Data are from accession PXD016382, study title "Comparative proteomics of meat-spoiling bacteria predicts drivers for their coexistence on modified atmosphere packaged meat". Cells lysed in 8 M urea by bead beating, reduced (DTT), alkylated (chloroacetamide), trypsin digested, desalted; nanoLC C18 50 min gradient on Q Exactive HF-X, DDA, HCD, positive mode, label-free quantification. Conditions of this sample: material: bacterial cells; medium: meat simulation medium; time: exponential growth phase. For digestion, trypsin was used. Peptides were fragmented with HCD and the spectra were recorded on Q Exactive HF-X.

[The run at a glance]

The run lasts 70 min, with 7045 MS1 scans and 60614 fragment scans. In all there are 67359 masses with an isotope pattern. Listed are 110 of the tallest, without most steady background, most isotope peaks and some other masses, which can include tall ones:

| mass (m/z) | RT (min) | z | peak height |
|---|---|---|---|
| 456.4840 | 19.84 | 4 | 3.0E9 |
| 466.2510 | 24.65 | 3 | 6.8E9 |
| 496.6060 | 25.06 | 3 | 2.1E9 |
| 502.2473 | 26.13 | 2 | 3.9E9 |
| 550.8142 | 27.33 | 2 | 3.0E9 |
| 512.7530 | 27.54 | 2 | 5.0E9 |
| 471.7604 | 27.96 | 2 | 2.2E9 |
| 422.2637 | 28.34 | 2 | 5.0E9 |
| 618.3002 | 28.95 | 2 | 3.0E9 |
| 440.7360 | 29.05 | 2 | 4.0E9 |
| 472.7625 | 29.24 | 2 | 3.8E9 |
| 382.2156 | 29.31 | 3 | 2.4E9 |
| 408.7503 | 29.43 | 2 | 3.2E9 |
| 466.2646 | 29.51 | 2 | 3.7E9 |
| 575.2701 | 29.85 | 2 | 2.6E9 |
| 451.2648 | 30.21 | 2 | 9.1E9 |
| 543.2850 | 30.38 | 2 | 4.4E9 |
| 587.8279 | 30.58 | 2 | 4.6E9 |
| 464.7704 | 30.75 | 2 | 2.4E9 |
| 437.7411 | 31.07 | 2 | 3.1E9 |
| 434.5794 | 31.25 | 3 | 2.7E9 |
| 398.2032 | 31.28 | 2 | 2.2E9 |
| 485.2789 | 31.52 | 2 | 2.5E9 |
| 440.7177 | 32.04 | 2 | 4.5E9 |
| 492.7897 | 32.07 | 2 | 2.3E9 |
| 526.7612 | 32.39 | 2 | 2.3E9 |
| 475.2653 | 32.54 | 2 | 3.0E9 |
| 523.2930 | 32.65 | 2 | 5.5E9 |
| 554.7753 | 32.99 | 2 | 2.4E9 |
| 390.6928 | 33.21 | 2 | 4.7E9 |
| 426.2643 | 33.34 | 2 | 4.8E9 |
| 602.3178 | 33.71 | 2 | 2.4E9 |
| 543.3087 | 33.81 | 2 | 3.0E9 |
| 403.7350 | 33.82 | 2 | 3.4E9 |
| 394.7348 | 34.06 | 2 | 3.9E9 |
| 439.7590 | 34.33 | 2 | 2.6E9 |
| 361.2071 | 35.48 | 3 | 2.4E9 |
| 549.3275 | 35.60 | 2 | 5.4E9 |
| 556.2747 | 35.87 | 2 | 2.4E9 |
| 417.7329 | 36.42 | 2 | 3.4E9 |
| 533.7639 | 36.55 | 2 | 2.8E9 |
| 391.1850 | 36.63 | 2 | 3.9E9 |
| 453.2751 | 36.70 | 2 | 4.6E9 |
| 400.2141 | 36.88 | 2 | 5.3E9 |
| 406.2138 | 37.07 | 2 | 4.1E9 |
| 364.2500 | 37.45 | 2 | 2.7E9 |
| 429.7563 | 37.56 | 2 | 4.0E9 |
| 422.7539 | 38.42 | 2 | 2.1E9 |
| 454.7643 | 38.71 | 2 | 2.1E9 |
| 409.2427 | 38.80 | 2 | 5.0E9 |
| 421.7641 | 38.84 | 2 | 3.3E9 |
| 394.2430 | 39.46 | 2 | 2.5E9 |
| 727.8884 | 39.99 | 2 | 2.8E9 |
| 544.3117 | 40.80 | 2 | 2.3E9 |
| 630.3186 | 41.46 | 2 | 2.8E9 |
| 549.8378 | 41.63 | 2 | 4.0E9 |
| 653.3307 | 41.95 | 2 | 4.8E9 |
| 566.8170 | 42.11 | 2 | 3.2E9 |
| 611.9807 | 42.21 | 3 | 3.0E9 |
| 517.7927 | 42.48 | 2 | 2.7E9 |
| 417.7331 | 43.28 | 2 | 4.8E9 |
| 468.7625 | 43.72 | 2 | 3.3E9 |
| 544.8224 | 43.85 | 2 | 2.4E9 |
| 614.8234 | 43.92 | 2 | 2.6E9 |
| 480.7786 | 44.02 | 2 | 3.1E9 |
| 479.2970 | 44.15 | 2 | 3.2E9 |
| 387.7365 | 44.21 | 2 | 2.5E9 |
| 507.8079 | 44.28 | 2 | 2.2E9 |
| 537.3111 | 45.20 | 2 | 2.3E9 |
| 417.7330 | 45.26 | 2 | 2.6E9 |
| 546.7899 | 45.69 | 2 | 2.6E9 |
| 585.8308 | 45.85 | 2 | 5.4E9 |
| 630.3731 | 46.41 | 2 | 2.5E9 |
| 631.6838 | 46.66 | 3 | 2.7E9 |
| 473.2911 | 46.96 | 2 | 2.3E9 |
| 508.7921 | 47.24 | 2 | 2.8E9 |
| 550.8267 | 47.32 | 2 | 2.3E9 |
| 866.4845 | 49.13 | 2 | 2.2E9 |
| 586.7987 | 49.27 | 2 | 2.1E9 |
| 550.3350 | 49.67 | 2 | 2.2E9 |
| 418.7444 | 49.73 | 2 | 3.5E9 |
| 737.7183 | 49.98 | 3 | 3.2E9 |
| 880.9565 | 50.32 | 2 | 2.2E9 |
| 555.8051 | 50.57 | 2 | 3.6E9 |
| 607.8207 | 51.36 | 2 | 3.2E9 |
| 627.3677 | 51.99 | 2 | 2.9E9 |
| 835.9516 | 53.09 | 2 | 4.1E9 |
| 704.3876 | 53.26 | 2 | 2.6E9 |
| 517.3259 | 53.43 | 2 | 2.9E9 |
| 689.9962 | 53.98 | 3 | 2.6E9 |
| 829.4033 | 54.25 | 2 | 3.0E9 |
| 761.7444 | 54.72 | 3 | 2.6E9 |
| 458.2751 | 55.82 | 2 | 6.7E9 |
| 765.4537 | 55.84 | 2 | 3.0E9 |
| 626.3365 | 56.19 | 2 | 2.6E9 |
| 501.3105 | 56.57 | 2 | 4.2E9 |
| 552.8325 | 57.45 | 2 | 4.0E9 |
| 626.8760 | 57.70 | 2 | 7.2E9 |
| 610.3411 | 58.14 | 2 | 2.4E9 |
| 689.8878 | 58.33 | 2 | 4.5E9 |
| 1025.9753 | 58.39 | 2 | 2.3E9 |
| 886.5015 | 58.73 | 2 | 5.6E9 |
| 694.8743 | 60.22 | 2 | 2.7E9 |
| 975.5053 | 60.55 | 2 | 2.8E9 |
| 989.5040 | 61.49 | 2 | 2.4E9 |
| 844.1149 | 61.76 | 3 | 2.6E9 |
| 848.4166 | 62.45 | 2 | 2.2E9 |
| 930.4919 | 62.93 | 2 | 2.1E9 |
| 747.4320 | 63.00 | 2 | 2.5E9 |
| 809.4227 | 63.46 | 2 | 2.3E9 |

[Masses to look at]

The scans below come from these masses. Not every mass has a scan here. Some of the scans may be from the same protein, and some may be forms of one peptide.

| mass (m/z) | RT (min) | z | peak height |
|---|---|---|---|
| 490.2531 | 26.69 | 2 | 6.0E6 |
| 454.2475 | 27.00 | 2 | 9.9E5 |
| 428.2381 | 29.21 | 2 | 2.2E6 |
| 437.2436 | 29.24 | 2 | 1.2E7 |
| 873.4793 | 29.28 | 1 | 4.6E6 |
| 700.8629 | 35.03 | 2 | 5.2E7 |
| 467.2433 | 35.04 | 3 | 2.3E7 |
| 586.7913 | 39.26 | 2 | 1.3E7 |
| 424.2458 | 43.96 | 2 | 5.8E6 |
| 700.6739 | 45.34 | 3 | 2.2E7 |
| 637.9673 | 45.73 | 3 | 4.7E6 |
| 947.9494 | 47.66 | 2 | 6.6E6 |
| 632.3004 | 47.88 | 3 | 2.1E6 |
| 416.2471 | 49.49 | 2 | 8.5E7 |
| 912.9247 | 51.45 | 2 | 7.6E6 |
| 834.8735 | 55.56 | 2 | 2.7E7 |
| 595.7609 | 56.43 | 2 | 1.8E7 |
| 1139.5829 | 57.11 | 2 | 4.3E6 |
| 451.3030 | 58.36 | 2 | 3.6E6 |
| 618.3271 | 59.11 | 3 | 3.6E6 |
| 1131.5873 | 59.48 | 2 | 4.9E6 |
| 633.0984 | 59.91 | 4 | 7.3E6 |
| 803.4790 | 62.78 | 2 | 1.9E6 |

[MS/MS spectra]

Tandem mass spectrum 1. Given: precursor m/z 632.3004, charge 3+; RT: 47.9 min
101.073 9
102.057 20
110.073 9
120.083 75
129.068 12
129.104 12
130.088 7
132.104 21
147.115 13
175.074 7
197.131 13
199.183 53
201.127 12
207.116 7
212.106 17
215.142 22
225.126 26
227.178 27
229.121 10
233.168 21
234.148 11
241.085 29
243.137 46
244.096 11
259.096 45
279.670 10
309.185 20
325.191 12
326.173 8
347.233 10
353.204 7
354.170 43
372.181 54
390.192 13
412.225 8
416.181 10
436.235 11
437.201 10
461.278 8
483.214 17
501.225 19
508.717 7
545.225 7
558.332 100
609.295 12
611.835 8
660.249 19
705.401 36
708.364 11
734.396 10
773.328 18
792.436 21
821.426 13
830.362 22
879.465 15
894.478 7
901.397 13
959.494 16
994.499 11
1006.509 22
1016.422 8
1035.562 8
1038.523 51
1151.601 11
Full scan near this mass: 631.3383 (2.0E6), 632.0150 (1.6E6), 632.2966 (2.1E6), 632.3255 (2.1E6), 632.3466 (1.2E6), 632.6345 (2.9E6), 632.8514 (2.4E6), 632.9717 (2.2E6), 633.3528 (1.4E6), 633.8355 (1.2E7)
Call: MFHEDIGADSSFPNLSK
Estimated probability: 99%
Alternative assignments: none
Source protein: Isoleucine--tRNA ligase (ileS, A0ABP2B3B0)
Peak assignments:
m/z 147.115: y1
m/z 234.148: y2
m/z 347.233: y3
m/z 461.278: y4
m/z 558.332: y5
m/z 279.670: y5(2+)
m/z 705.401: y6
m/z 353.204: y6(2+)
m/z 792.436: y7
m/z 879.465: y8
m/z 994.499: y9
m/z 416.181: b3
m/z 545.225: b4
m/z 660.249: b5
m/z 830.362: b7
m/z 901.397: b8
m/z 1016.422: b9
m/z 508.717: b9(2+)
m/z 129.104: y1-H2O
m/z 130.088: y1-NH3
m/z 244.096: GAD internal
m/z 325.191: PNL internal
m/z 412.225: PNLS internal
m/z 102.057: imm(E)
m/z 110.073: imm(H)
m/z 120.083: imm(F)

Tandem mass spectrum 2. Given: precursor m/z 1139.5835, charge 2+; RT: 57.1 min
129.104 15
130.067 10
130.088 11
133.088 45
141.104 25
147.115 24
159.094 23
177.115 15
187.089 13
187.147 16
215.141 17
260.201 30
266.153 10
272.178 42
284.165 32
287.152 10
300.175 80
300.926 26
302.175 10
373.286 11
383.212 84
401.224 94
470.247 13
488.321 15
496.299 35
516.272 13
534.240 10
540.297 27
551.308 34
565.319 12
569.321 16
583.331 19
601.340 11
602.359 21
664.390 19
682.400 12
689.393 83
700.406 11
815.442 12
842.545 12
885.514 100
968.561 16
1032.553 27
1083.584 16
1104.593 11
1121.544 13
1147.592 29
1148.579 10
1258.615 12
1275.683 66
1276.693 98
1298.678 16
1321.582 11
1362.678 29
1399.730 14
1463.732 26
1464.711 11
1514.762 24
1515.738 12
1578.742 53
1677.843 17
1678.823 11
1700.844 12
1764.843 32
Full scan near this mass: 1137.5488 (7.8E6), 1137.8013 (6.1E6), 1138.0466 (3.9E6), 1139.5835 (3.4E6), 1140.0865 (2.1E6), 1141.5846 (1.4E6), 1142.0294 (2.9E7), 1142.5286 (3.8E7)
Call: LWTISVDTSQDM[Oxidation]PVSNDILK
Estimated probability: 99%
Alternative assignments: none
Source protein: Isoleucine--tRNA ligase (ileS, A0ABP2B3B0)
Peak assignments:
m/z 147.115: y1
m/z 260.201: y2
m/z 373.286: y3
m/z 602.359: y5
m/z 689.393: y6
m/z 885.514: y8
m/z 1032.553: y9
m/z 1147.592: y10
m/z 1362.678: y12
m/z 1463.732: y13
m/z 1578.742: y14
m/z 1764.843: y16
m/z 300.175: b2
m/z 401.224: b3
m/z 601.340: b5
m/z 700.406: b6
m/z 815.442: b7
m/z 129.104: y1-H2O
m/z 130.088: y1-NH3
m/z 968.561: y9-CH4SO
m/z 1083.584: y10-CH4SO
m/z 1258.615: y11-NH3
m/z 1298.678: y12-CH4SO
m/z 1399.730: y13-CH4SO
m/z 1514.762: y14-CH4SO
m/z 383.212: b3-H2O
m/z 496.299: b4-H2O
m/z 583.331: b5-H2O
m/z 682.400: b6-H2O
m/z 272.178: a2
m/z 187.147: TI-CO internal
m/z 215.141: TI internal
m/z 266.153: PVS-H2O internal
m/z 284.165: PVS internal
m/z 302.175: TIS internal
m/z 159.094: imm(W)

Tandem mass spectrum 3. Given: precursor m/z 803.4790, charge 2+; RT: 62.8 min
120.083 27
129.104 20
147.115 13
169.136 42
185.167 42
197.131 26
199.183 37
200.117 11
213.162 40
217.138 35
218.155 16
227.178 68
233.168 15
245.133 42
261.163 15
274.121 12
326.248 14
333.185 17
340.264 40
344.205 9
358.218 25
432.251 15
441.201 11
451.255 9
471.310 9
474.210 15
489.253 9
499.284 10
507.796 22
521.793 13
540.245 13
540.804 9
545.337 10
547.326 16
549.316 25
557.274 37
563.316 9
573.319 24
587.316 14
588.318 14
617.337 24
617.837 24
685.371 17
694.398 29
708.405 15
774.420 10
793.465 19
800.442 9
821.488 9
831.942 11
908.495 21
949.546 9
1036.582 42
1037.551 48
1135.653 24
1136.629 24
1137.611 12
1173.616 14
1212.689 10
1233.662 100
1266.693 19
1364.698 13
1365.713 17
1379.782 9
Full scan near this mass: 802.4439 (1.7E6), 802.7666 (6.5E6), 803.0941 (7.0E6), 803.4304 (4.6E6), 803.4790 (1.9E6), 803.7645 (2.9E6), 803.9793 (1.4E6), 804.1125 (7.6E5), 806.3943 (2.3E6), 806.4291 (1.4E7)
Call: LLLMVSQLYIVDAK
Estimated probability: 99%
Alternative assignments: none
Source protein: Isoleucine--tRNA ligase (ileS, A0ABP2B3B0)
Peak assignments:
m/z 147.115: y1
m/z 218.155: y2
m/z 333.185: y3
m/z 432.251: y4
m/z 545.337: y5
m/z 708.405: y6
m/z 821.488: y7
m/z 949.546: y8
m/z 1036.582: y9
m/z 1135.653: y10
m/z 1266.693: y11
m/z 1379.782: y12
m/z 227.178: b2
m/z 340.264: b3
m/z 471.310: b4
m/z 129.104: y1-H2O
m/z 199.183: a2
m/z 344.205: LMV internal
m/z 358.218: LLM internal

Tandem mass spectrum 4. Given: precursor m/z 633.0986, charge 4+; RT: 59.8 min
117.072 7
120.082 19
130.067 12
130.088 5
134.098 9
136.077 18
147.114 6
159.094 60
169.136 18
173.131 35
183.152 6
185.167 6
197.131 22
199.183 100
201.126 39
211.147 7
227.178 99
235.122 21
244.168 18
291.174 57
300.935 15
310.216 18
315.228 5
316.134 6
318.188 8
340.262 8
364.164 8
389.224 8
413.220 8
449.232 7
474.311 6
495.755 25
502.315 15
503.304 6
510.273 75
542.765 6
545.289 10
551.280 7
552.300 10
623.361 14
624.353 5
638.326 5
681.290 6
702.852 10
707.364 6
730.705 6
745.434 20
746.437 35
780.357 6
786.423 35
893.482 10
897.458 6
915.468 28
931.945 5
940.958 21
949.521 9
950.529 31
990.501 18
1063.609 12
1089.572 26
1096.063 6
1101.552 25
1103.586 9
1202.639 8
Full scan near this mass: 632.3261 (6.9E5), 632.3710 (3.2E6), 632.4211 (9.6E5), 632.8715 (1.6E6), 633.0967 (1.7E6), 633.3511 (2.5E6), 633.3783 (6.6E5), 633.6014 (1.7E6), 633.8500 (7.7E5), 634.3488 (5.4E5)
Call: LLLPVLPHTSEEVWEYLPHEK
Estimated probability: 99%
Alternative assignments: none
Source protein: Isoleucine--tRNA ligase (ileS, A0ABP2B3B0)
Peak assignments:
m/z 147.114: y1
m/z 413.220: y3
m/z 510.273: y4
m/z 623.361: y5
m/z 786.423: y6
m/z 915.468: y7
m/z 1101.552: y8
m/z 551.280: y8(2+)
m/z 940.958: y15(2+)
m/z 730.705: y18(3+)
m/z 227.178: b2
m/z 340.262: b3
m/z 130.088: y1-NH3
m/z 130.067: y2-NH3(2+)
m/z 897.458: y7-H2O
m/z 449.232: y7-H2O(2+)
m/z 542.765: y8-NH3(2+)
m/z 931.945: y15-H2O(2+)
m/z 199.183: a2
m/z 169.136: PV-CO internal
m/z 183.152: LP-CO internal
m/z 197.131: PV internal
m/z 211.147: LP internal
m/z 235.122: PH internal
m/z 310.216: LPV internal
m/z 316.134: WE internal
m/z 364.164: PHE internal
m/z 681.290: PHTSEE internal
m/z 136.077: imm(Y)
m/z 159.094: imm(W)

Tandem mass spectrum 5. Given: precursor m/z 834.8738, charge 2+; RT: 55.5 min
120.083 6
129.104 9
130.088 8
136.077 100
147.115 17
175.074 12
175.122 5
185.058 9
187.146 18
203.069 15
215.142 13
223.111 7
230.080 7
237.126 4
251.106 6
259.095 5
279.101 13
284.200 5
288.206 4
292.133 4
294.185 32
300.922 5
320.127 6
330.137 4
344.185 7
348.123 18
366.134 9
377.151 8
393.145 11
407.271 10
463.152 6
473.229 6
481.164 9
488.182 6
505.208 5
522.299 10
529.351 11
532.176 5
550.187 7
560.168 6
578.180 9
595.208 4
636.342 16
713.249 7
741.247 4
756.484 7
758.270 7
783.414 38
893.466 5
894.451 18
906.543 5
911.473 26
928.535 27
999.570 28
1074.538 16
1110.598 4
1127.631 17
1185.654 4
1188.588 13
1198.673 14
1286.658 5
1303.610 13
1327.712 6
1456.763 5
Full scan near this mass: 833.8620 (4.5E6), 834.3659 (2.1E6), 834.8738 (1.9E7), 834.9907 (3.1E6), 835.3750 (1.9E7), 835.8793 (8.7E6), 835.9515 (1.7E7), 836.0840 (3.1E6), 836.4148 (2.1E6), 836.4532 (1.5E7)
Call: DSYDNYQFNDIFK
Estimated probability: 99%
Alternative assignments: none
Source protein: Isoleucine--tRNA ligase (ileS, A0ABP2B3B0)
Peak assignments:
m/z 147.115: y1
m/z 294.185: y2
m/z 407.271: y3
m/z 522.299: y4
m/z 636.342: y5
m/z 783.414: y6
m/z 911.473: y7
m/z 1074.538: y8
m/z 1188.588: y9
m/z 1303.610: y10
m/z 203.069: b2
m/z 366.134: b3
m/z 481.164: b4
m/z 595.208: b5
m/z 758.270: b6
m/z 129.104: y1-H2O
m/z 130.088: y1-NH3
m/z 893.466: y7-H2O
m/z 894.451: y7-NH3
m/z 185.058: b2-H2O
m/z 348.123: b3-H2O
m/z 463.152: b4-H2O
m/z 578.180: b5-NH3
m/z 741.247: b6-NH3
m/z 175.074: a2
m/z 223.111: SY-CO internal
m/z 230.080: DN internal
m/z 251.106: SY internal
m/z 279.101: YD internal
m/z 292.133: YQ internal
m/z 377.151: FND internal
m/z 393.145: YDN internal
m/z 505.208: QFND internal
m/z 120.083: imm(F)
m/z 136.077: imm(Y)

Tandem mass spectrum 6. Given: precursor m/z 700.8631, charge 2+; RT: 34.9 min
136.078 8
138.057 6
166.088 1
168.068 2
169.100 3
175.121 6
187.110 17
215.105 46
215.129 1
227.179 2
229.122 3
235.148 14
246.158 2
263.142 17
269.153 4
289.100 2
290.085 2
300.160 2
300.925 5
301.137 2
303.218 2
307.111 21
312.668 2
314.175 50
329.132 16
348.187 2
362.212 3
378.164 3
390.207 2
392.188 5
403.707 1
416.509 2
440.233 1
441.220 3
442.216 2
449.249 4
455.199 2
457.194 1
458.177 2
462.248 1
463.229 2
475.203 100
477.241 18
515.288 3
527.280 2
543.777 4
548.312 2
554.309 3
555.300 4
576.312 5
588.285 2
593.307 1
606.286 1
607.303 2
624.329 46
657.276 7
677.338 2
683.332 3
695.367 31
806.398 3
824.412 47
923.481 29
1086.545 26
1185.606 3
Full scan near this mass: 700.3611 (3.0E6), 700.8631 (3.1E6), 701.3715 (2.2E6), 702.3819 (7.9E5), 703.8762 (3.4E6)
Call: DVVYVEAPSGHAR picked at isotope +1
Estimated probability: 99%
Alternative assignments: none
Source protein: Isoleucine--tRNA ligase (ileS, A0ABP2B3B0)
Peak assignments:
m/z 175.121: y1
m/z 246.158: y2
m/z 527.280: y5
m/z 624.329: y6
m/z 312.668: y6(2+)
m/z 695.367: y7
m/z 348.187: y7(2+)
m/z 824.412: y8
m/z 923.481: y9
m/z 462.248: y9(2+)
m/z 1086.545: y10
m/z 543.777: y10(2+)
m/z 1185.606: y11
m/z 593.307: y11(2+)
m/z 215.105: b2
m/z 314.175: b3
m/z 477.241: b4
m/z 576.312: b5
m/z 607.303: y6-NH3
m/z 806.398: y8-H2O
m/z 403.707: y8-H2O(2+)
m/z 187.110: a2
m/z 548.312: a5
m/z 169.100: AP internal
m/z 229.122: VE internal
m/z 235.148: VY-CO internal
m/z 263.142: VY internal
m/z 300.160: VEA internal
m/z 362.212: VVY internal
m/z 392.188: YVE internal
m/z 136.078: imm(Y)

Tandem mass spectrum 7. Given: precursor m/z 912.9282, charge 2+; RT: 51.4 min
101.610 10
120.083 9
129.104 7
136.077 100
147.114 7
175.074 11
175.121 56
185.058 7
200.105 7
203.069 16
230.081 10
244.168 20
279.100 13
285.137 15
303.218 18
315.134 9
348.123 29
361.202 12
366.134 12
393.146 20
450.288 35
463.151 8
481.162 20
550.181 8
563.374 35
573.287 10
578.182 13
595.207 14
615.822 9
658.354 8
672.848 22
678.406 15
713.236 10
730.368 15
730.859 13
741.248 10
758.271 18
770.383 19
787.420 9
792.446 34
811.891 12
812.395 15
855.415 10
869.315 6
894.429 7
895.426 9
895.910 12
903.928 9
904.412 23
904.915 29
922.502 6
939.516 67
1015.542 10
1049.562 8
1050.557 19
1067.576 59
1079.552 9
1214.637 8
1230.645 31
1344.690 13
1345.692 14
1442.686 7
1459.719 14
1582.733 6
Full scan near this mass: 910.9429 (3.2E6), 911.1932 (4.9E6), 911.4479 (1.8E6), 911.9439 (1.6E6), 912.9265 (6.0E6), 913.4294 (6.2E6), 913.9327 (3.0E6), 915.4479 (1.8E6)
Against scan 5, this peptide measures about 156.11 Da heavier. Recurring here: that scan's b2, b3, b4, b5 and b6. Moved by the same mass: that scan's y1 to 303.218 (y2 here), y2 to 450.288 (y3 here), y3 to 563.374 (y4 here), y4 to 678.406 (y5 here), y5 to 792.446 (y6 here).
Call: DSYDNYQFNDIFKR
Estimated probability: 99%
Alternative assignments: none
Source protein: Isoleucine--tRNA ligase (ileS, A0ABP2B3B0)
Peak assignments:
m/z 175.121: y1
m/z 303.218: y2
m/z 450.288: y3
m/z 563.374: y4
m/z 678.406: y5
m/z 792.446: y6
m/z 939.516: y7
m/z 1067.576: y8
m/z 1230.645: y9
m/z 615.822: y9(2+)
m/z 1344.690: y10
m/z 672.848: y10(2+)
m/z 1459.719: y11
m/z 730.368: y11(2+)
m/z 811.891: y12(2+)
m/z 855.415: y13(2+)
m/z 203.069: b2
m/z 366.134: b3
m/z 481.162: b4
m/z 595.207: b5
m/z 758.271: b6
m/z 1049.562: y8-H2O
m/z 1050.557: y8-NH3
m/z 1442.686: y11-NH3
m/z 185.058: b2-H2O
m/z 348.123: b3-H2O
m/z 463.151: b4-H2O
m/z 578.182: b5-NH3
m/z 741.248: b6-NH3
m/z 175.074: a2
m/z 903.928: parent-H2O(2+)
m/z 904.412: parent-NH3(2+)
m/z 230.081: DN internal
m/z 279.100: YD internal
m/z 393.146: YDN internal
m/z 120.083: imm(F)
m/z 136.077: imm(Y)
m/z 812.395: y12(2+) M+1
m/z 904.915: parent-NH3(2+) M+1
m/z 1345.692: y10 M+1

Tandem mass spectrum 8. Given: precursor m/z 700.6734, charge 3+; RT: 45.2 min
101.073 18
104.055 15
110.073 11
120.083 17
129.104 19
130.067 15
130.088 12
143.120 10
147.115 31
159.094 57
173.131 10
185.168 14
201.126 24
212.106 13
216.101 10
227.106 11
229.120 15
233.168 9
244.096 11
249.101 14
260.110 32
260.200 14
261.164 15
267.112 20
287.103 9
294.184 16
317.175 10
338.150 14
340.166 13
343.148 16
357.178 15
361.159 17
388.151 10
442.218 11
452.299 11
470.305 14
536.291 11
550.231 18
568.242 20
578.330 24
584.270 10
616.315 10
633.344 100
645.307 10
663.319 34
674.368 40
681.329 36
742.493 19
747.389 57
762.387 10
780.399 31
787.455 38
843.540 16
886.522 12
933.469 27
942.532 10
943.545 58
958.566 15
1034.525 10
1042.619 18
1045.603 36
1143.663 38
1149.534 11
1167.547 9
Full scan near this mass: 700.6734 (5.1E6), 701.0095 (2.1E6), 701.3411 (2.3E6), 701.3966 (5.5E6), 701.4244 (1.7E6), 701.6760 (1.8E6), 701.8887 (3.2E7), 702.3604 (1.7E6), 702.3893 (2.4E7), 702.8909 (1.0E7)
Call: no reliable match

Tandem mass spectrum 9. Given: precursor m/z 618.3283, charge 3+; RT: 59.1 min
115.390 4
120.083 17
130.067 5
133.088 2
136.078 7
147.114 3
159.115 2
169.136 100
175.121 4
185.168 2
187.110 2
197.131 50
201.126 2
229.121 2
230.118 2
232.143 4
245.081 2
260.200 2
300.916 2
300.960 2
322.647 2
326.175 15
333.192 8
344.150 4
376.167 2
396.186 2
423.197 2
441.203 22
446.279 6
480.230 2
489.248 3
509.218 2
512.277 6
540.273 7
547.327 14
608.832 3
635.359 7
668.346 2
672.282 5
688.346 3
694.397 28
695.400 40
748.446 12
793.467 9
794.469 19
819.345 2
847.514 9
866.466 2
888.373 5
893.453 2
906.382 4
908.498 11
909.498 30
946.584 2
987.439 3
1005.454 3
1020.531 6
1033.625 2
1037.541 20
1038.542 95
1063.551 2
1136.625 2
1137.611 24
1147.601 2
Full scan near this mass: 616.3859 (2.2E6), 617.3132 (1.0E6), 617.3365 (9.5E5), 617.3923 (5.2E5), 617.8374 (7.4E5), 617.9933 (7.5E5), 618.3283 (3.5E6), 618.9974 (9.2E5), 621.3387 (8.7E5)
Call: AGHDQYFSVVLNNFIK picked at isotope +1
Estimated probability: 90%
Alternative assignments: none
Source protein: Isoleucine--tRNA ligase (ileS, A0ABP2B3B0)
Peak assignments:
m/z 147.114: y1
m/z 260.200: y2
m/z 635.359: y5
m/z 748.446: y6
m/z 847.514: y7
m/z 946.584: y8
m/z 1033.625: y9
m/z 509.218: b5
m/z 672.282: b6
m/z 819.345: b7
m/z 906.382: b8
m/z 1005.454: b9
m/z 888.373: b8-H2O
m/z 987.439: b9-H2O
m/z 120.083: imm(F)
m/z 136.078: imm(Y)

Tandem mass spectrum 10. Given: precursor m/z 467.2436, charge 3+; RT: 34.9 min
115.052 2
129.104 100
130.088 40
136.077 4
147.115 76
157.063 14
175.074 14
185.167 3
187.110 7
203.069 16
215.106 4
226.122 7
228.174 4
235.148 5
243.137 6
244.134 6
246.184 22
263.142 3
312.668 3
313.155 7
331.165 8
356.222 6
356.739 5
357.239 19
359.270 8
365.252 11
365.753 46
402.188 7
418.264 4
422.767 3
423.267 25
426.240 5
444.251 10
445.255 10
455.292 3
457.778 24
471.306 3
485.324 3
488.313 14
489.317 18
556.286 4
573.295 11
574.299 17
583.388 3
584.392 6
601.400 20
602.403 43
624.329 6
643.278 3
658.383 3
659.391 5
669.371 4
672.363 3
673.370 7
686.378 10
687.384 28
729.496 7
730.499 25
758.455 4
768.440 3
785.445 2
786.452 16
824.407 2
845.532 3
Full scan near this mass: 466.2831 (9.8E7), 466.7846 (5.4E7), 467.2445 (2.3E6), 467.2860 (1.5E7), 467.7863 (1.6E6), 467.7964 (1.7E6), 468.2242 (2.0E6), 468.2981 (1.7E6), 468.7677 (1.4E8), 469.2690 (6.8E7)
Call: DVVYVEAPSGHAR
Estimated probability: 40%
Alternative assignments: none
Source protein: Isoleucine--tRNA ligase (ileS, A0ABP2B3B0), if the peptide is right
Peak assignments:
m/z 624.329: y6
m/z 312.668: y6(2+)
m/z 824.407: y8
m/z 215.106: b2
m/z 187.110: a2
m/z 136.077: imm(Y)

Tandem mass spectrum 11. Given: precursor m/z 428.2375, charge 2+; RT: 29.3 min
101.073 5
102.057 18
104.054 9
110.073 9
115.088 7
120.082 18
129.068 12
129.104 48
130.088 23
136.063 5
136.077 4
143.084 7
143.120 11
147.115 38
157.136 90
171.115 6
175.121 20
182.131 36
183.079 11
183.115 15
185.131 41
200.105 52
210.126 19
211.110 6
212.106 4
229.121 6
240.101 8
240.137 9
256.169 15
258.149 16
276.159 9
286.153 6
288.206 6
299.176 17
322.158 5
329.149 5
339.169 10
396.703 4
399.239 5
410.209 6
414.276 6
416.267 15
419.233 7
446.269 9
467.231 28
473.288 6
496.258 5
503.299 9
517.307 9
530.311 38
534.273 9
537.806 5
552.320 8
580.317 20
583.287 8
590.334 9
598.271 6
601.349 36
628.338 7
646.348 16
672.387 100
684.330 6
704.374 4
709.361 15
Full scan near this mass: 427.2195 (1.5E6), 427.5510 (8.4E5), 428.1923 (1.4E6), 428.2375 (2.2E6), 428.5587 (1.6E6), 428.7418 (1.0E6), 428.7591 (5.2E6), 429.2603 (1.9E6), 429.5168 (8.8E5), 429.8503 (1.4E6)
Call: QVE[Dehydrated]IAGEK
Estimated probability: 65%
Alternative assignments: QVEIAGE[Dehydrated]K - 10%
Source protein: Response regulator transcription factor (RAK27_01985, A0AAW9JXL6, Carnobacterium maltaromaticum), if the peptide is right
Peak assignments, taking the likeliest candidate:
m/z 147.115: y1
m/z 276.159: y2
m/z 517.307: y5
m/z 628.338: y6
m/z 339.169: b3
m/z 580.317: b6
m/z 709.361: b7
m/z 129.104: y1-H2O
m/z 130.088: y1-NH3
m/z 258.149: y2-H2O
m/z 210.126: b2-H2O
m/z 211.110: b2-NH3
m/z 101.073: a1
m/z 552.320: a6
m/z 419.233: parent-H2O(2+)
m/z 102.057: imm(E)

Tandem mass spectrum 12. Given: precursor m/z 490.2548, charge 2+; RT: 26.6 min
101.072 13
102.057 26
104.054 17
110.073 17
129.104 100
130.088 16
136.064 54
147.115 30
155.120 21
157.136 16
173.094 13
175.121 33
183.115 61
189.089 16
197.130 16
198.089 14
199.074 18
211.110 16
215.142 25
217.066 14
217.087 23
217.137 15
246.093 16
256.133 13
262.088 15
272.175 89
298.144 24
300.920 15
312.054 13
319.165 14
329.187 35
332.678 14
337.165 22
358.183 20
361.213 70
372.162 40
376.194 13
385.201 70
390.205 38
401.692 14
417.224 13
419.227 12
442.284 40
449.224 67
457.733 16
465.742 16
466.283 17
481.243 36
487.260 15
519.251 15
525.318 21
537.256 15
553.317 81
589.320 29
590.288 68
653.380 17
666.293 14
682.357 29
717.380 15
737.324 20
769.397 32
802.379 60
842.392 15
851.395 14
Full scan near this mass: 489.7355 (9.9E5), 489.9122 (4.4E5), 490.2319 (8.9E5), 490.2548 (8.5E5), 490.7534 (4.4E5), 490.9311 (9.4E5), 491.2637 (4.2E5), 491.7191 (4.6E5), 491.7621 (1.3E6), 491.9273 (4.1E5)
Call: [Gln->pyro-Glu]-QVSESYRK
Estimated probability: 99%
Alternative assignments: none
Source protein: Isoleucine--tRNA ligase (ileS, A0ABP2B3B0)
Peak assignments:
m/z 147.115: y1
m/z 466.283: y3
m/z 553.317: y4
m/z 682.357: y5
m/z 769.397: y6
m/z 385.201: y6(2+)
m/z 211.110: b2
m/z 298.144: b3
m/z 129.104: y1-H2O
m/z 130.088: y1-NH3
m/z 332.678: y5-H2O(2+)
m/z 376.194: y6-H2O(2+)
m/z 183.115: a2
m/z 481.243: parent-H2O(2+)
m/z 101.072: imm(Q)
m/z 102.057: imm(E)
Probably mixed in: ELM[Oxidation]AEAGDK/2 at m/z 490.23, with y3 319.165, y4 390.205, y5 519.251, y6 590.288, y7 737.324

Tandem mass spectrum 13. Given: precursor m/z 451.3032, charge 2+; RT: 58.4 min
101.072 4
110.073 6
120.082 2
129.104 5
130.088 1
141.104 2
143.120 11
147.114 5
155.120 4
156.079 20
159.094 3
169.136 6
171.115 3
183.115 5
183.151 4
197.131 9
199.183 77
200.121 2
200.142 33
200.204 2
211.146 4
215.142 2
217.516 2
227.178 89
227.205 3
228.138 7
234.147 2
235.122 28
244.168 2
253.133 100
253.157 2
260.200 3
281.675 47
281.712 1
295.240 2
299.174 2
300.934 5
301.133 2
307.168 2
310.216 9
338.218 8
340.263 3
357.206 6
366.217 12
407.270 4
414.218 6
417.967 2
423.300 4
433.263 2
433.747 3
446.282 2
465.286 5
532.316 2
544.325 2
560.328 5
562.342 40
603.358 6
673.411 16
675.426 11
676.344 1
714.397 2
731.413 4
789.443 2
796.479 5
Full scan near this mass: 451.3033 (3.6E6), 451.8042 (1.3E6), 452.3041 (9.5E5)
Call: LLLPVLPH
Estimated probability: 99%
Alternative assignments: none
Source protein: Isoleucine--tRNA ligase (ileS, A0ABP2B3B0)
Peak assignments:
m/z 156.079: y1
m/z 253.133: y2
m/z 366.217: y3
m/z 465.286: y4
m/z 562.342: y5
m/z 281.675: y5(2+)
m/z 675.426: y6
m/z 338.218: y6(2+)
m/z 227.178: b2
m/z 340.263: b3
m/z 235.122: y2-H2O
m/z 199.183: a2
m/z 169.136: PV-CO internal
m/z 183.151: LP-CO internal
m/z 197.131: PV internal
m/z 211.146: LP internal
m/z 310.216: LPV internal
m/z 407.270: PVLP internal
m/z 423.300: LLPV internal
m/z 110.073: imm(H)

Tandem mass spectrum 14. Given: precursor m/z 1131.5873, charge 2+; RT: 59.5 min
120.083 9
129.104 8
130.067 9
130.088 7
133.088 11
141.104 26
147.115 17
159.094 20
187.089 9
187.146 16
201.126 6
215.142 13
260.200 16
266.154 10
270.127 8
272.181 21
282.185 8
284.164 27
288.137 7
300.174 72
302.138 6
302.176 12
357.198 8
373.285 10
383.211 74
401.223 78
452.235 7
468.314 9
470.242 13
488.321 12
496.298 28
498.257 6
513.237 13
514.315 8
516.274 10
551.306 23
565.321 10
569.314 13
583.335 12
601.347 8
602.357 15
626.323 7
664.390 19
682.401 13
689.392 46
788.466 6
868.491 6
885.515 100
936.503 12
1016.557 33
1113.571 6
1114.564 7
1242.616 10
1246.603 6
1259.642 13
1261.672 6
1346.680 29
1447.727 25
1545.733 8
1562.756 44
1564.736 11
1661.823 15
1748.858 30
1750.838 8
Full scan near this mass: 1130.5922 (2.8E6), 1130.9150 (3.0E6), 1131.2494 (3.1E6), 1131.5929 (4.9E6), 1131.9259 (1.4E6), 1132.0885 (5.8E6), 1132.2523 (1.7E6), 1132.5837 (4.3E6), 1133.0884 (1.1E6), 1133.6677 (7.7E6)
Against scan 2, this peptide measures about 15.99 Da lighter. Shared peaks include that scan's b3, b5, y1, y2, y3, y5, y6 and y8. Moved by the same mass: scan 2's y9 to 1016.557, y12 to 1346.680, y13 to 1447.727, y14 to 1562.756, y16 to 1748.858.
Call: LWTISVDTSQDMPVSNDILK
Estimated probability: 99%
Alternative assignments: none
Source protein: Isoleucine--tRNA ligase (ileS, A0ABP2B3B0)
Peak assignments:
m/z 147.115: y1
m/z 260.200: y2
m/z 373.285: y3
m/z 602.357: y5
m/z 689.392: y6
m/z 788.466: y7
m/z 885.515: y8
m/z 1016.557: y9
m/z 1259.642: y11
m/z 1346.680: y12
m/z 1447.727: y13
m/z 1562.756: y14
m/z 1661.823: y15
m/z 1748.858: y16
m/z 300.174: b2
m/z 401.223: b3
m/z 601.347: b5
m/z 1246.603: b11
m/z 129.104: y1-H2O
m/z 130.088: y1-NH3
m/z 868.491: y8-NH3
m/z 1114.564: y10-NH3
m/z 1242.616: y11-NH3
m/z 1545.733: y14-NH3
m/z 383.211: b3-H2O
m/z 496.298: b4-H2O
m/z 583.335: b5-H2O
m/z 682.401: b6-H2O
m/z 1113.571: b10-H2O
m/z 272.181: a2
m/z 187.146: TI-CO internal
m/z 201.126: IS internal
m/z 215.142: TI internal
m/z 266.154: PVS-H2O internal
m/z 270.127: WT-H2O internal
m/z 284.164: PVS internal
m/z 288.137: WT internal
m/z 302.138: SVD internal
m/z 302.176: TIS internal
m/z 513.237: PVSND internal
m/z 626.323: PVSNDI internal
m/z 159.094: imm(W)

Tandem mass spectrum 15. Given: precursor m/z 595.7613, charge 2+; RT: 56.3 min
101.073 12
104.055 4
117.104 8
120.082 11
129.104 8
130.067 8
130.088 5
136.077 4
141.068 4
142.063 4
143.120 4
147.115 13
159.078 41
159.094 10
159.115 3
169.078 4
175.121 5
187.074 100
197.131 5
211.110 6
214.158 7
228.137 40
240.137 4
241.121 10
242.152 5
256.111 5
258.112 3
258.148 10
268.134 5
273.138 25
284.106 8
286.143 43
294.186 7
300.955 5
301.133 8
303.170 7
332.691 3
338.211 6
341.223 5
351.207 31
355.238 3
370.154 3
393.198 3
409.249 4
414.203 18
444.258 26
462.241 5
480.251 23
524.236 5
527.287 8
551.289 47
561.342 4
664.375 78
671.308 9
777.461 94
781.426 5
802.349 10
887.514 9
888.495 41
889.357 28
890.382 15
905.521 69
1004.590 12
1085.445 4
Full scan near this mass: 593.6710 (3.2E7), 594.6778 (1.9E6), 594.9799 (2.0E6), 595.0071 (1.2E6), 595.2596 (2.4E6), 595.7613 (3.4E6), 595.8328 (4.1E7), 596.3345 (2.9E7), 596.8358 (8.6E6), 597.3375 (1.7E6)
Call: NWSMFMSMR picked at isotope +1
Estimated probability: 90%
Alternative assignments: none
Source protein: Isoleucine--tRNA ligase (ileS, A0ABP2B3B0)
Peak assignments:
m/z 175.121: y1
m/z 393.198: y3
m/z 524.236: y4
m/z 671.308: y5
m/z 802.349: y6
m/z 301.133: b2
m/z 284.106: b2-NH3
m/z 370.154: b3-H2O
m/z 273.138: a2
m/z 104.055: imm(M)
m/z 120.082: imm(F)
m/z 159.094: imm(W)

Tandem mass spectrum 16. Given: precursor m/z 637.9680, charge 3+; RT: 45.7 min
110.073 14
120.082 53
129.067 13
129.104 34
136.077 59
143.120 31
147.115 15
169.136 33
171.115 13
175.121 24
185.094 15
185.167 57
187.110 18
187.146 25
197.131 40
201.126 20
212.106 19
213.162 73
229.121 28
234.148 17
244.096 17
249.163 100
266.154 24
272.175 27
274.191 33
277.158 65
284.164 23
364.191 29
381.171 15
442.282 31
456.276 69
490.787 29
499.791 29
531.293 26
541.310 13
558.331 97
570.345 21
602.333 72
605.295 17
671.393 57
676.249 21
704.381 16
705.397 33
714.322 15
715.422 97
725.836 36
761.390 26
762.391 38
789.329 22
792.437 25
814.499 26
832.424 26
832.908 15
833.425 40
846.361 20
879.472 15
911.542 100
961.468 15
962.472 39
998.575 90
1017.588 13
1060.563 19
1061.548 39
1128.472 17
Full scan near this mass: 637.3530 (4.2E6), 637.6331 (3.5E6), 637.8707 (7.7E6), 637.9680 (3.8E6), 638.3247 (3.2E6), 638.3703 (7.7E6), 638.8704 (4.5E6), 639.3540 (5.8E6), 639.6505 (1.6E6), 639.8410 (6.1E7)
Call: M[Oxidation]FHEDIGADSSFPNLSK picked at isotope +1
Estimated probability: 85%
Alternative assignments: MFH[Oxidation]EDIGADSSFPNLSK picked at isotope +1 - 10%
Source protein: Isoleucine--tRNA ligase (ileS, A0ABP2B3B0)
Peak assignments, taking the likeliest candidate:
m/z 147.115: y1
m/z 234.148: y2
m/z 558.331: y5
m/z 705.397: y6
m/z 792.437: y7
m/z 879.472: y8
m/z 676.249: b5
m/z 789.329: b6
m/z 846.361: b7
m/z 129.104: y1-H2O
m/z 541.310: y5-NH3
m/z 110.073: imm(H)
m/z 120.082: imm(F)

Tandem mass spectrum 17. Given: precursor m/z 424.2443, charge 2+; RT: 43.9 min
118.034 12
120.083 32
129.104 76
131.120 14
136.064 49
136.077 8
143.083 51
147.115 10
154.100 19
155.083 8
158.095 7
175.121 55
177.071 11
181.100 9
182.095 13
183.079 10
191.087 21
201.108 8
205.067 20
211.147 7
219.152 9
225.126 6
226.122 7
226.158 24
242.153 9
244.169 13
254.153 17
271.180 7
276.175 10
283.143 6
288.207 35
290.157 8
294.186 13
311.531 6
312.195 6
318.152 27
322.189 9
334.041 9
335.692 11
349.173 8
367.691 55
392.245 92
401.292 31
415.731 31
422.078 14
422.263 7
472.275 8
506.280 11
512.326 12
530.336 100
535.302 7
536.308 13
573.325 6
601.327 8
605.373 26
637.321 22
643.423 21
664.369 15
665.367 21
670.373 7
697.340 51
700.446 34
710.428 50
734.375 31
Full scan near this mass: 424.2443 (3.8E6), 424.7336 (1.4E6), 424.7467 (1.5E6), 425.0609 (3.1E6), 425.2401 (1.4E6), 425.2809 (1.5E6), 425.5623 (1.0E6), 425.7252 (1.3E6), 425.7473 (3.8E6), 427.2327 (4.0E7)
Call: M[Oxidation]GIEILR
Estimated probability: 99%
Alternative assignments: none
Source protein: Isoleucine--tRNA ligase (ileS, A0ABP2B3B0)
Peak assignments:
m/z 175.121: y1
m/z 288.207: y2
m/z 401.292: y3
m/z 530.336: y4
m/z 643.423: y5
m/z 700.446: y6
m/z 205.067: b2
m/z 318.152: b3
m/z 158.095: y1-NH3
m/z 271.180: y2-NH3
m/z 512.326: y4-H2O
m/z 254.153: b3-CH4SO
m/z 177.071: a2
m/z 290.157: a3
m/z 392.245: parent-CH4SO(2+)
m/z 415.731: parent-NH3(2+)

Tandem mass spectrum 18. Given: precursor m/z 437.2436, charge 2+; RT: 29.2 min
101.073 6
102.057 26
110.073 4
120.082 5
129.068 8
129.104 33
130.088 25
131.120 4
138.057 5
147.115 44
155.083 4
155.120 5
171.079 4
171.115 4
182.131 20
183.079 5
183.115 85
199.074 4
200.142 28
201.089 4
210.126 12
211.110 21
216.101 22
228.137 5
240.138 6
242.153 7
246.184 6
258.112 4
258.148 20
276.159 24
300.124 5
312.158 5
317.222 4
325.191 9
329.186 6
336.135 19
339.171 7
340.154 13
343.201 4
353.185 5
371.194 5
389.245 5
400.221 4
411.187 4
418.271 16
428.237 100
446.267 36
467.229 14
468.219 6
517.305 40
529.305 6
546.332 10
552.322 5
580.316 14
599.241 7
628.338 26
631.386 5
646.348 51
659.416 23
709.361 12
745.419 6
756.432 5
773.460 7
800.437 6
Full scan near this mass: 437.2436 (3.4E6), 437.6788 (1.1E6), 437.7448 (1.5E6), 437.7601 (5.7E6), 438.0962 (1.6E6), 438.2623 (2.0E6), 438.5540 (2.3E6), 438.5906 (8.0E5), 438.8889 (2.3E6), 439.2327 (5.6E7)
Call: QVEIAGEK
Estimated probability: 85%
Alternative assignments: none
Source protein: Response regulator transcription factor (RAK27_01985, A0AAW9JXL6, Carnobacterium maltaromaticum)
Peak assignments:
m/z 147.115: y1
m/z 276.159: y2
m/z 517.305: y5
m/z 646.348: y6
m/z 745.419: y7
m/z 228.137: b2
m/z 129.104: y1-H2O
m/z 130.088: y1-NH3
m/z 258.148: y2-H2O
m/z 628.338: y6-H2O
m/z 210.126: b2-H2O
m/z 211.110: b2-NH3
m/z 339.171: b3-H2O
m/z 340.154: b3-NH3
m/z 580.316: b6-H2O
m/z 709.361: b7-H2O
m/z 101.073: a1
m/z 200.142: a2
m/z 329.186: a3
m/z 428.237: parent-H2O(2+)
m/z 129.068: AG internal
m/z 242.153: IAG internal
m/z 258.112: AGE internal
m/z 102.057: imm(E)

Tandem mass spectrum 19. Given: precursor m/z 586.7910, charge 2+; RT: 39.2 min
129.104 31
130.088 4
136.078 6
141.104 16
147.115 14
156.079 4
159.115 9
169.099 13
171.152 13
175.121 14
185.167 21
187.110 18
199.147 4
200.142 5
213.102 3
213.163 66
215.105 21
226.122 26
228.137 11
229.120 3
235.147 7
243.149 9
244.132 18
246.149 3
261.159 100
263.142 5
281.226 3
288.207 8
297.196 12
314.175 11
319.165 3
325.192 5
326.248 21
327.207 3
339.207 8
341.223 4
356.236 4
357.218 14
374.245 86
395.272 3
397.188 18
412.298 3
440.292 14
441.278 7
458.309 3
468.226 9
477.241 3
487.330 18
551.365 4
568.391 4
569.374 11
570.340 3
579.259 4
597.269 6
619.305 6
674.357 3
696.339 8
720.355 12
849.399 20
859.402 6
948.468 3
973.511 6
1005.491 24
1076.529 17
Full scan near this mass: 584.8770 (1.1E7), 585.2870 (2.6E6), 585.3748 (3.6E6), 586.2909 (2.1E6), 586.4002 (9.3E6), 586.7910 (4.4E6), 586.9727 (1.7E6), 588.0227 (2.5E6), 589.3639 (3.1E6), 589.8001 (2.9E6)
Call: DVVYVEAPSGH
Estimated probability: 90%
Alternative assignments: none
Source protein: Isoleucine--tRNA ligase (ileS, A0ABP2B3B0)
Peak assignments:
m/z 156.079: y1
m/z 213.102: y2
m/z 397.188: y4
m/z 468.226: y5
m/z 597.269: y6
m/z 696.339: y7
m/z 859.402: y8
m/z 215.105: b2
m/z 314.175: b3
m/z 477.241: b4
m/z 579.259: y6-H2O
m/z 187.110: a2
m/z 136.078: imm(Y)

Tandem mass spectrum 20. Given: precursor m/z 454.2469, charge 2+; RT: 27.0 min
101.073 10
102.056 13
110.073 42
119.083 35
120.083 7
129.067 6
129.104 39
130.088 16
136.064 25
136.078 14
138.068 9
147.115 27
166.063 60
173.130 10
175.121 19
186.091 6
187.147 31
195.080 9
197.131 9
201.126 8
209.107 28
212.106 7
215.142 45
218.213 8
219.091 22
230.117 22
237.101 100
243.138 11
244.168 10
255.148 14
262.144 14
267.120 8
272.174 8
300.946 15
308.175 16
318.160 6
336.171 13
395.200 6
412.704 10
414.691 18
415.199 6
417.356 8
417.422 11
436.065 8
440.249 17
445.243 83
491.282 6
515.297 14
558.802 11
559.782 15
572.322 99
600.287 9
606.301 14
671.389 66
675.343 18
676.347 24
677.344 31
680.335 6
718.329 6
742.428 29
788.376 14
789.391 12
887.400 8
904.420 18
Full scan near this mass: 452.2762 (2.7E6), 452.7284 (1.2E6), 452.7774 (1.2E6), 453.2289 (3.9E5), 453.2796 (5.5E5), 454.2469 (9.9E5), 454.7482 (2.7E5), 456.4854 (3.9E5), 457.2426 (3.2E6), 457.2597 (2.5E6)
Call: [Formyl]-HAVGGVSPR
Estimated probability: 90%
Alternative assignments: none
Source protein: Isoleucine--tRNA ligase (ileS, A0ABP2B3B0)
Peak assignments:
m/z 175.121: y1
m/z 272.174: y2
m/z 515.297: y5
m/z 572.322: y6
m/z 671.389: y7
m/z 742.428: y8
m/z 166.063: b1
m/z 237.101: b2
m/z 336.171: b3
m/z 255.148: y2-NH3
m/z 219.091: b2-H2O
m/z 318.160: b3-H2O
m/z 138.068: a1
m/z 209.107: a2
m/z 308.175: a3
m/z 445.243: parent-H2O(2+)
m/z 110.073: imm(H)

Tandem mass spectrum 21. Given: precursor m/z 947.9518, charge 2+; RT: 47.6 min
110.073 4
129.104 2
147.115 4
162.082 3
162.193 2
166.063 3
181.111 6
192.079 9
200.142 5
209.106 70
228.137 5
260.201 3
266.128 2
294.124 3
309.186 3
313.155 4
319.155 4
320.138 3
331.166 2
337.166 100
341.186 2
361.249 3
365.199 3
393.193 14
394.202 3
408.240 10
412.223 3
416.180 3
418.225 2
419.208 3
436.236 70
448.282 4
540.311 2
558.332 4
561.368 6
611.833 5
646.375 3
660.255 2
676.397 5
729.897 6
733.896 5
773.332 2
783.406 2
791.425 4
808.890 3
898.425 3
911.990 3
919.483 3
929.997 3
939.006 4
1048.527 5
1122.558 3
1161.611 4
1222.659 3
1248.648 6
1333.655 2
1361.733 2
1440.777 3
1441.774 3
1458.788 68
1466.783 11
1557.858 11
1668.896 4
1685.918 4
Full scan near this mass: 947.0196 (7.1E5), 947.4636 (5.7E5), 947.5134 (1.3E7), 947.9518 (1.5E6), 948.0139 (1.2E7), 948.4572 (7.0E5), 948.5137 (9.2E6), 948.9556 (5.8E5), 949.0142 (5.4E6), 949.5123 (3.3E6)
The same neutral mass as scan 1, in a different charge state and at about the same time. The peaks in common include scan 1's b3, b5, y1 and y5.
Call: MFHEDIGADSSFPNLSK
Estimated probability: 90%
Alternative assignments: none
Source protein: Isoleucine--tRNA ligase (ileS, A0ABP2B3B0)
Peak assignments:
m/z 147.115: y1
m/z 558.332: y5
m/z 1122.558: y11
m/z 808.890: y15(2+)
m/z 416.180: b3
m/z 660.255: b5
m/z 773.332: b6
m/z 129.104: y1-H2O
m/z 1333.655: y13-NH3
m/z 110.073: imm(H)

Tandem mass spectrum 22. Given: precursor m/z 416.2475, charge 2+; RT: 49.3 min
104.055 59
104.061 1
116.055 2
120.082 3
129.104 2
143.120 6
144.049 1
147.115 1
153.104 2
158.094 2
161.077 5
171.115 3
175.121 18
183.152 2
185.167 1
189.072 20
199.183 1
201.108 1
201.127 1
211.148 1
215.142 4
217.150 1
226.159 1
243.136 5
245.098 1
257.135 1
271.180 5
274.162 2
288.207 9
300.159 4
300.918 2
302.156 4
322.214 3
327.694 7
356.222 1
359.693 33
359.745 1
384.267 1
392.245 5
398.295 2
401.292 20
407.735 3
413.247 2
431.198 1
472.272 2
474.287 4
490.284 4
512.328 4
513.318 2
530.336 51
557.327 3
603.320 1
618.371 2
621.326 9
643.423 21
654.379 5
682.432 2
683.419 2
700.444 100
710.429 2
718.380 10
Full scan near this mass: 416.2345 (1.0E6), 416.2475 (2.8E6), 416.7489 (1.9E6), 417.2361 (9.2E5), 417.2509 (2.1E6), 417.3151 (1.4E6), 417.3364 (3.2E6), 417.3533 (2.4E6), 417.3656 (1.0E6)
Relative to scan 17, the neutral mass is about 15.99 Da lighter. Shared peaks include that scan's y1, y2, y3, y4, y5 and y6. Moved by the same mass: scan 17's b2 to 189.072, b3 to 302.156.
Call: MGIEILR
Estimated probability: 99%
Alternative assignments: none
Source protein: Isoleucine--tRNA ligase (ileS, A0ABP2B3B0)
Peak assignments:
m/z 175.121: y1
m/z 288.207: y2
m/z 401.292: y3
m/z 530.336: y4
m/z 643.423: y5
m/z 322.214: y5(2+)
m/z 700.444: y6
m/z 189.072: b2
m/z 302.156: b3
m/z 431.198: b4
m/z 158.094: y1-NH3
m/z 271.180: y2-NH3
m/z 384.267: y3-NH3
m/z 512.328: y4-H2O
m/z 682.432: y6-H2O
m/z 683.419: y6-NH3
m/z 161.077: a2
m/z 274.162: a3
m/z 407.735: parent-NH3(2+)
m/z 143.120: GI-CO internal
m/z 171.115: GI internal
m/z 215.142: IE-CO internal
m/z 243.136: IE internal
m/z 300.159: GIE internal
m/z 356.222: IEI internal
m/z 413.247: GIEI internal
m/z 104.055: imm(M)

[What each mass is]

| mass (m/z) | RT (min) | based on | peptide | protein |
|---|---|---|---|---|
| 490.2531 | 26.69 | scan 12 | [Gln->pyro-Glu]-QVSESYRK | ileS |
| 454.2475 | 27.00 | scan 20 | [Formyl]-HAVGGVSPR | ileS |
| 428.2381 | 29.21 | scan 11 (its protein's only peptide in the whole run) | QVE[Dehydrated]IAGEK (uncertain) | Response regulator transcription factor (A0AAW9JXL6), if the peptide is right (rests on one peptide) |
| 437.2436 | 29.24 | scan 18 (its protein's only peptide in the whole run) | QVEIAGEK | Response regulator transcription factor (A0AAW9JXL6) (rests on one peptide) |
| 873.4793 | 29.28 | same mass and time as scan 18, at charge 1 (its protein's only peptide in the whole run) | QVEIAGEK | Response regulator transcription factor (A0AAW9JXL6) (rests on one peptide) |
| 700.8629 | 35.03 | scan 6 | DVVYVEAPSGHAR picked at isotope +1 | ileS |
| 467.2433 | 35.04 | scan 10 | DVVYVEAPSGHAR (only a guess) | ileS, if the peptide is right |
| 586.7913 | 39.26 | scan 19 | DVVYVEAPSGH | ileS |
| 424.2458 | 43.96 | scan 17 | M[Oxidation]GIEILR | ileS |
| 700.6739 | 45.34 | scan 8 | unknown | - |
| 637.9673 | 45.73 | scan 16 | M[Oxidation]FHEDIGADSSFPNLSK picked at isotope +1 (site uncertain) | ileS |
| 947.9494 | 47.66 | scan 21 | MFHEDIGADSSFPNLSK | ileS |
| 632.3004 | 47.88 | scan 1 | MFHEDIGADSSFPNLSK | ileS |
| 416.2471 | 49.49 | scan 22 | MGIEILR | ileS |
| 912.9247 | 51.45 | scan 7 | DSYDNYQFNDIFKR | ileS |
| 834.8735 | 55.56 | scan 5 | DSYDNYQFNDIFK | ileS |
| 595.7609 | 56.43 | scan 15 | NWSMFMSMR picked at isotope +1 | ileS |
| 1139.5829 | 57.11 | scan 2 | LWTISVDTSQDM[Oxidation]PVSNDILK | ileS |
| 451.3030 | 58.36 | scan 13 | LLLPVLPH | ileS |
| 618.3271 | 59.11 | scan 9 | AGHDQYFSVVLNNFIK picked at isotope +1 | ileS |
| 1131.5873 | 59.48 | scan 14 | LWTISVDTSQDMPVSNDILK | ileS |
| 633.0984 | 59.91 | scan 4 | LLLPVLPHTSEEVWEYLPHEK | ileS |
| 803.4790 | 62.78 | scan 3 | LLLMVSQLYIVDAK | ileS |

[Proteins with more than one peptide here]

- Scans 1, 2, 3, 4, 5, 6, 7, 9, 12, 13, 14, 15, 16, 17, 19, 20, 21 and 22: 14 peptides of Isoleucine--tRNA ligase (ileS, A0ABP2B3B0). These scans cover residues 615-649, 677-692, 696-709, 728-740, 757-777, 801-809, 854-867, 884-892 and 895-911 of its 930 residues. Scan 10 may belong here too.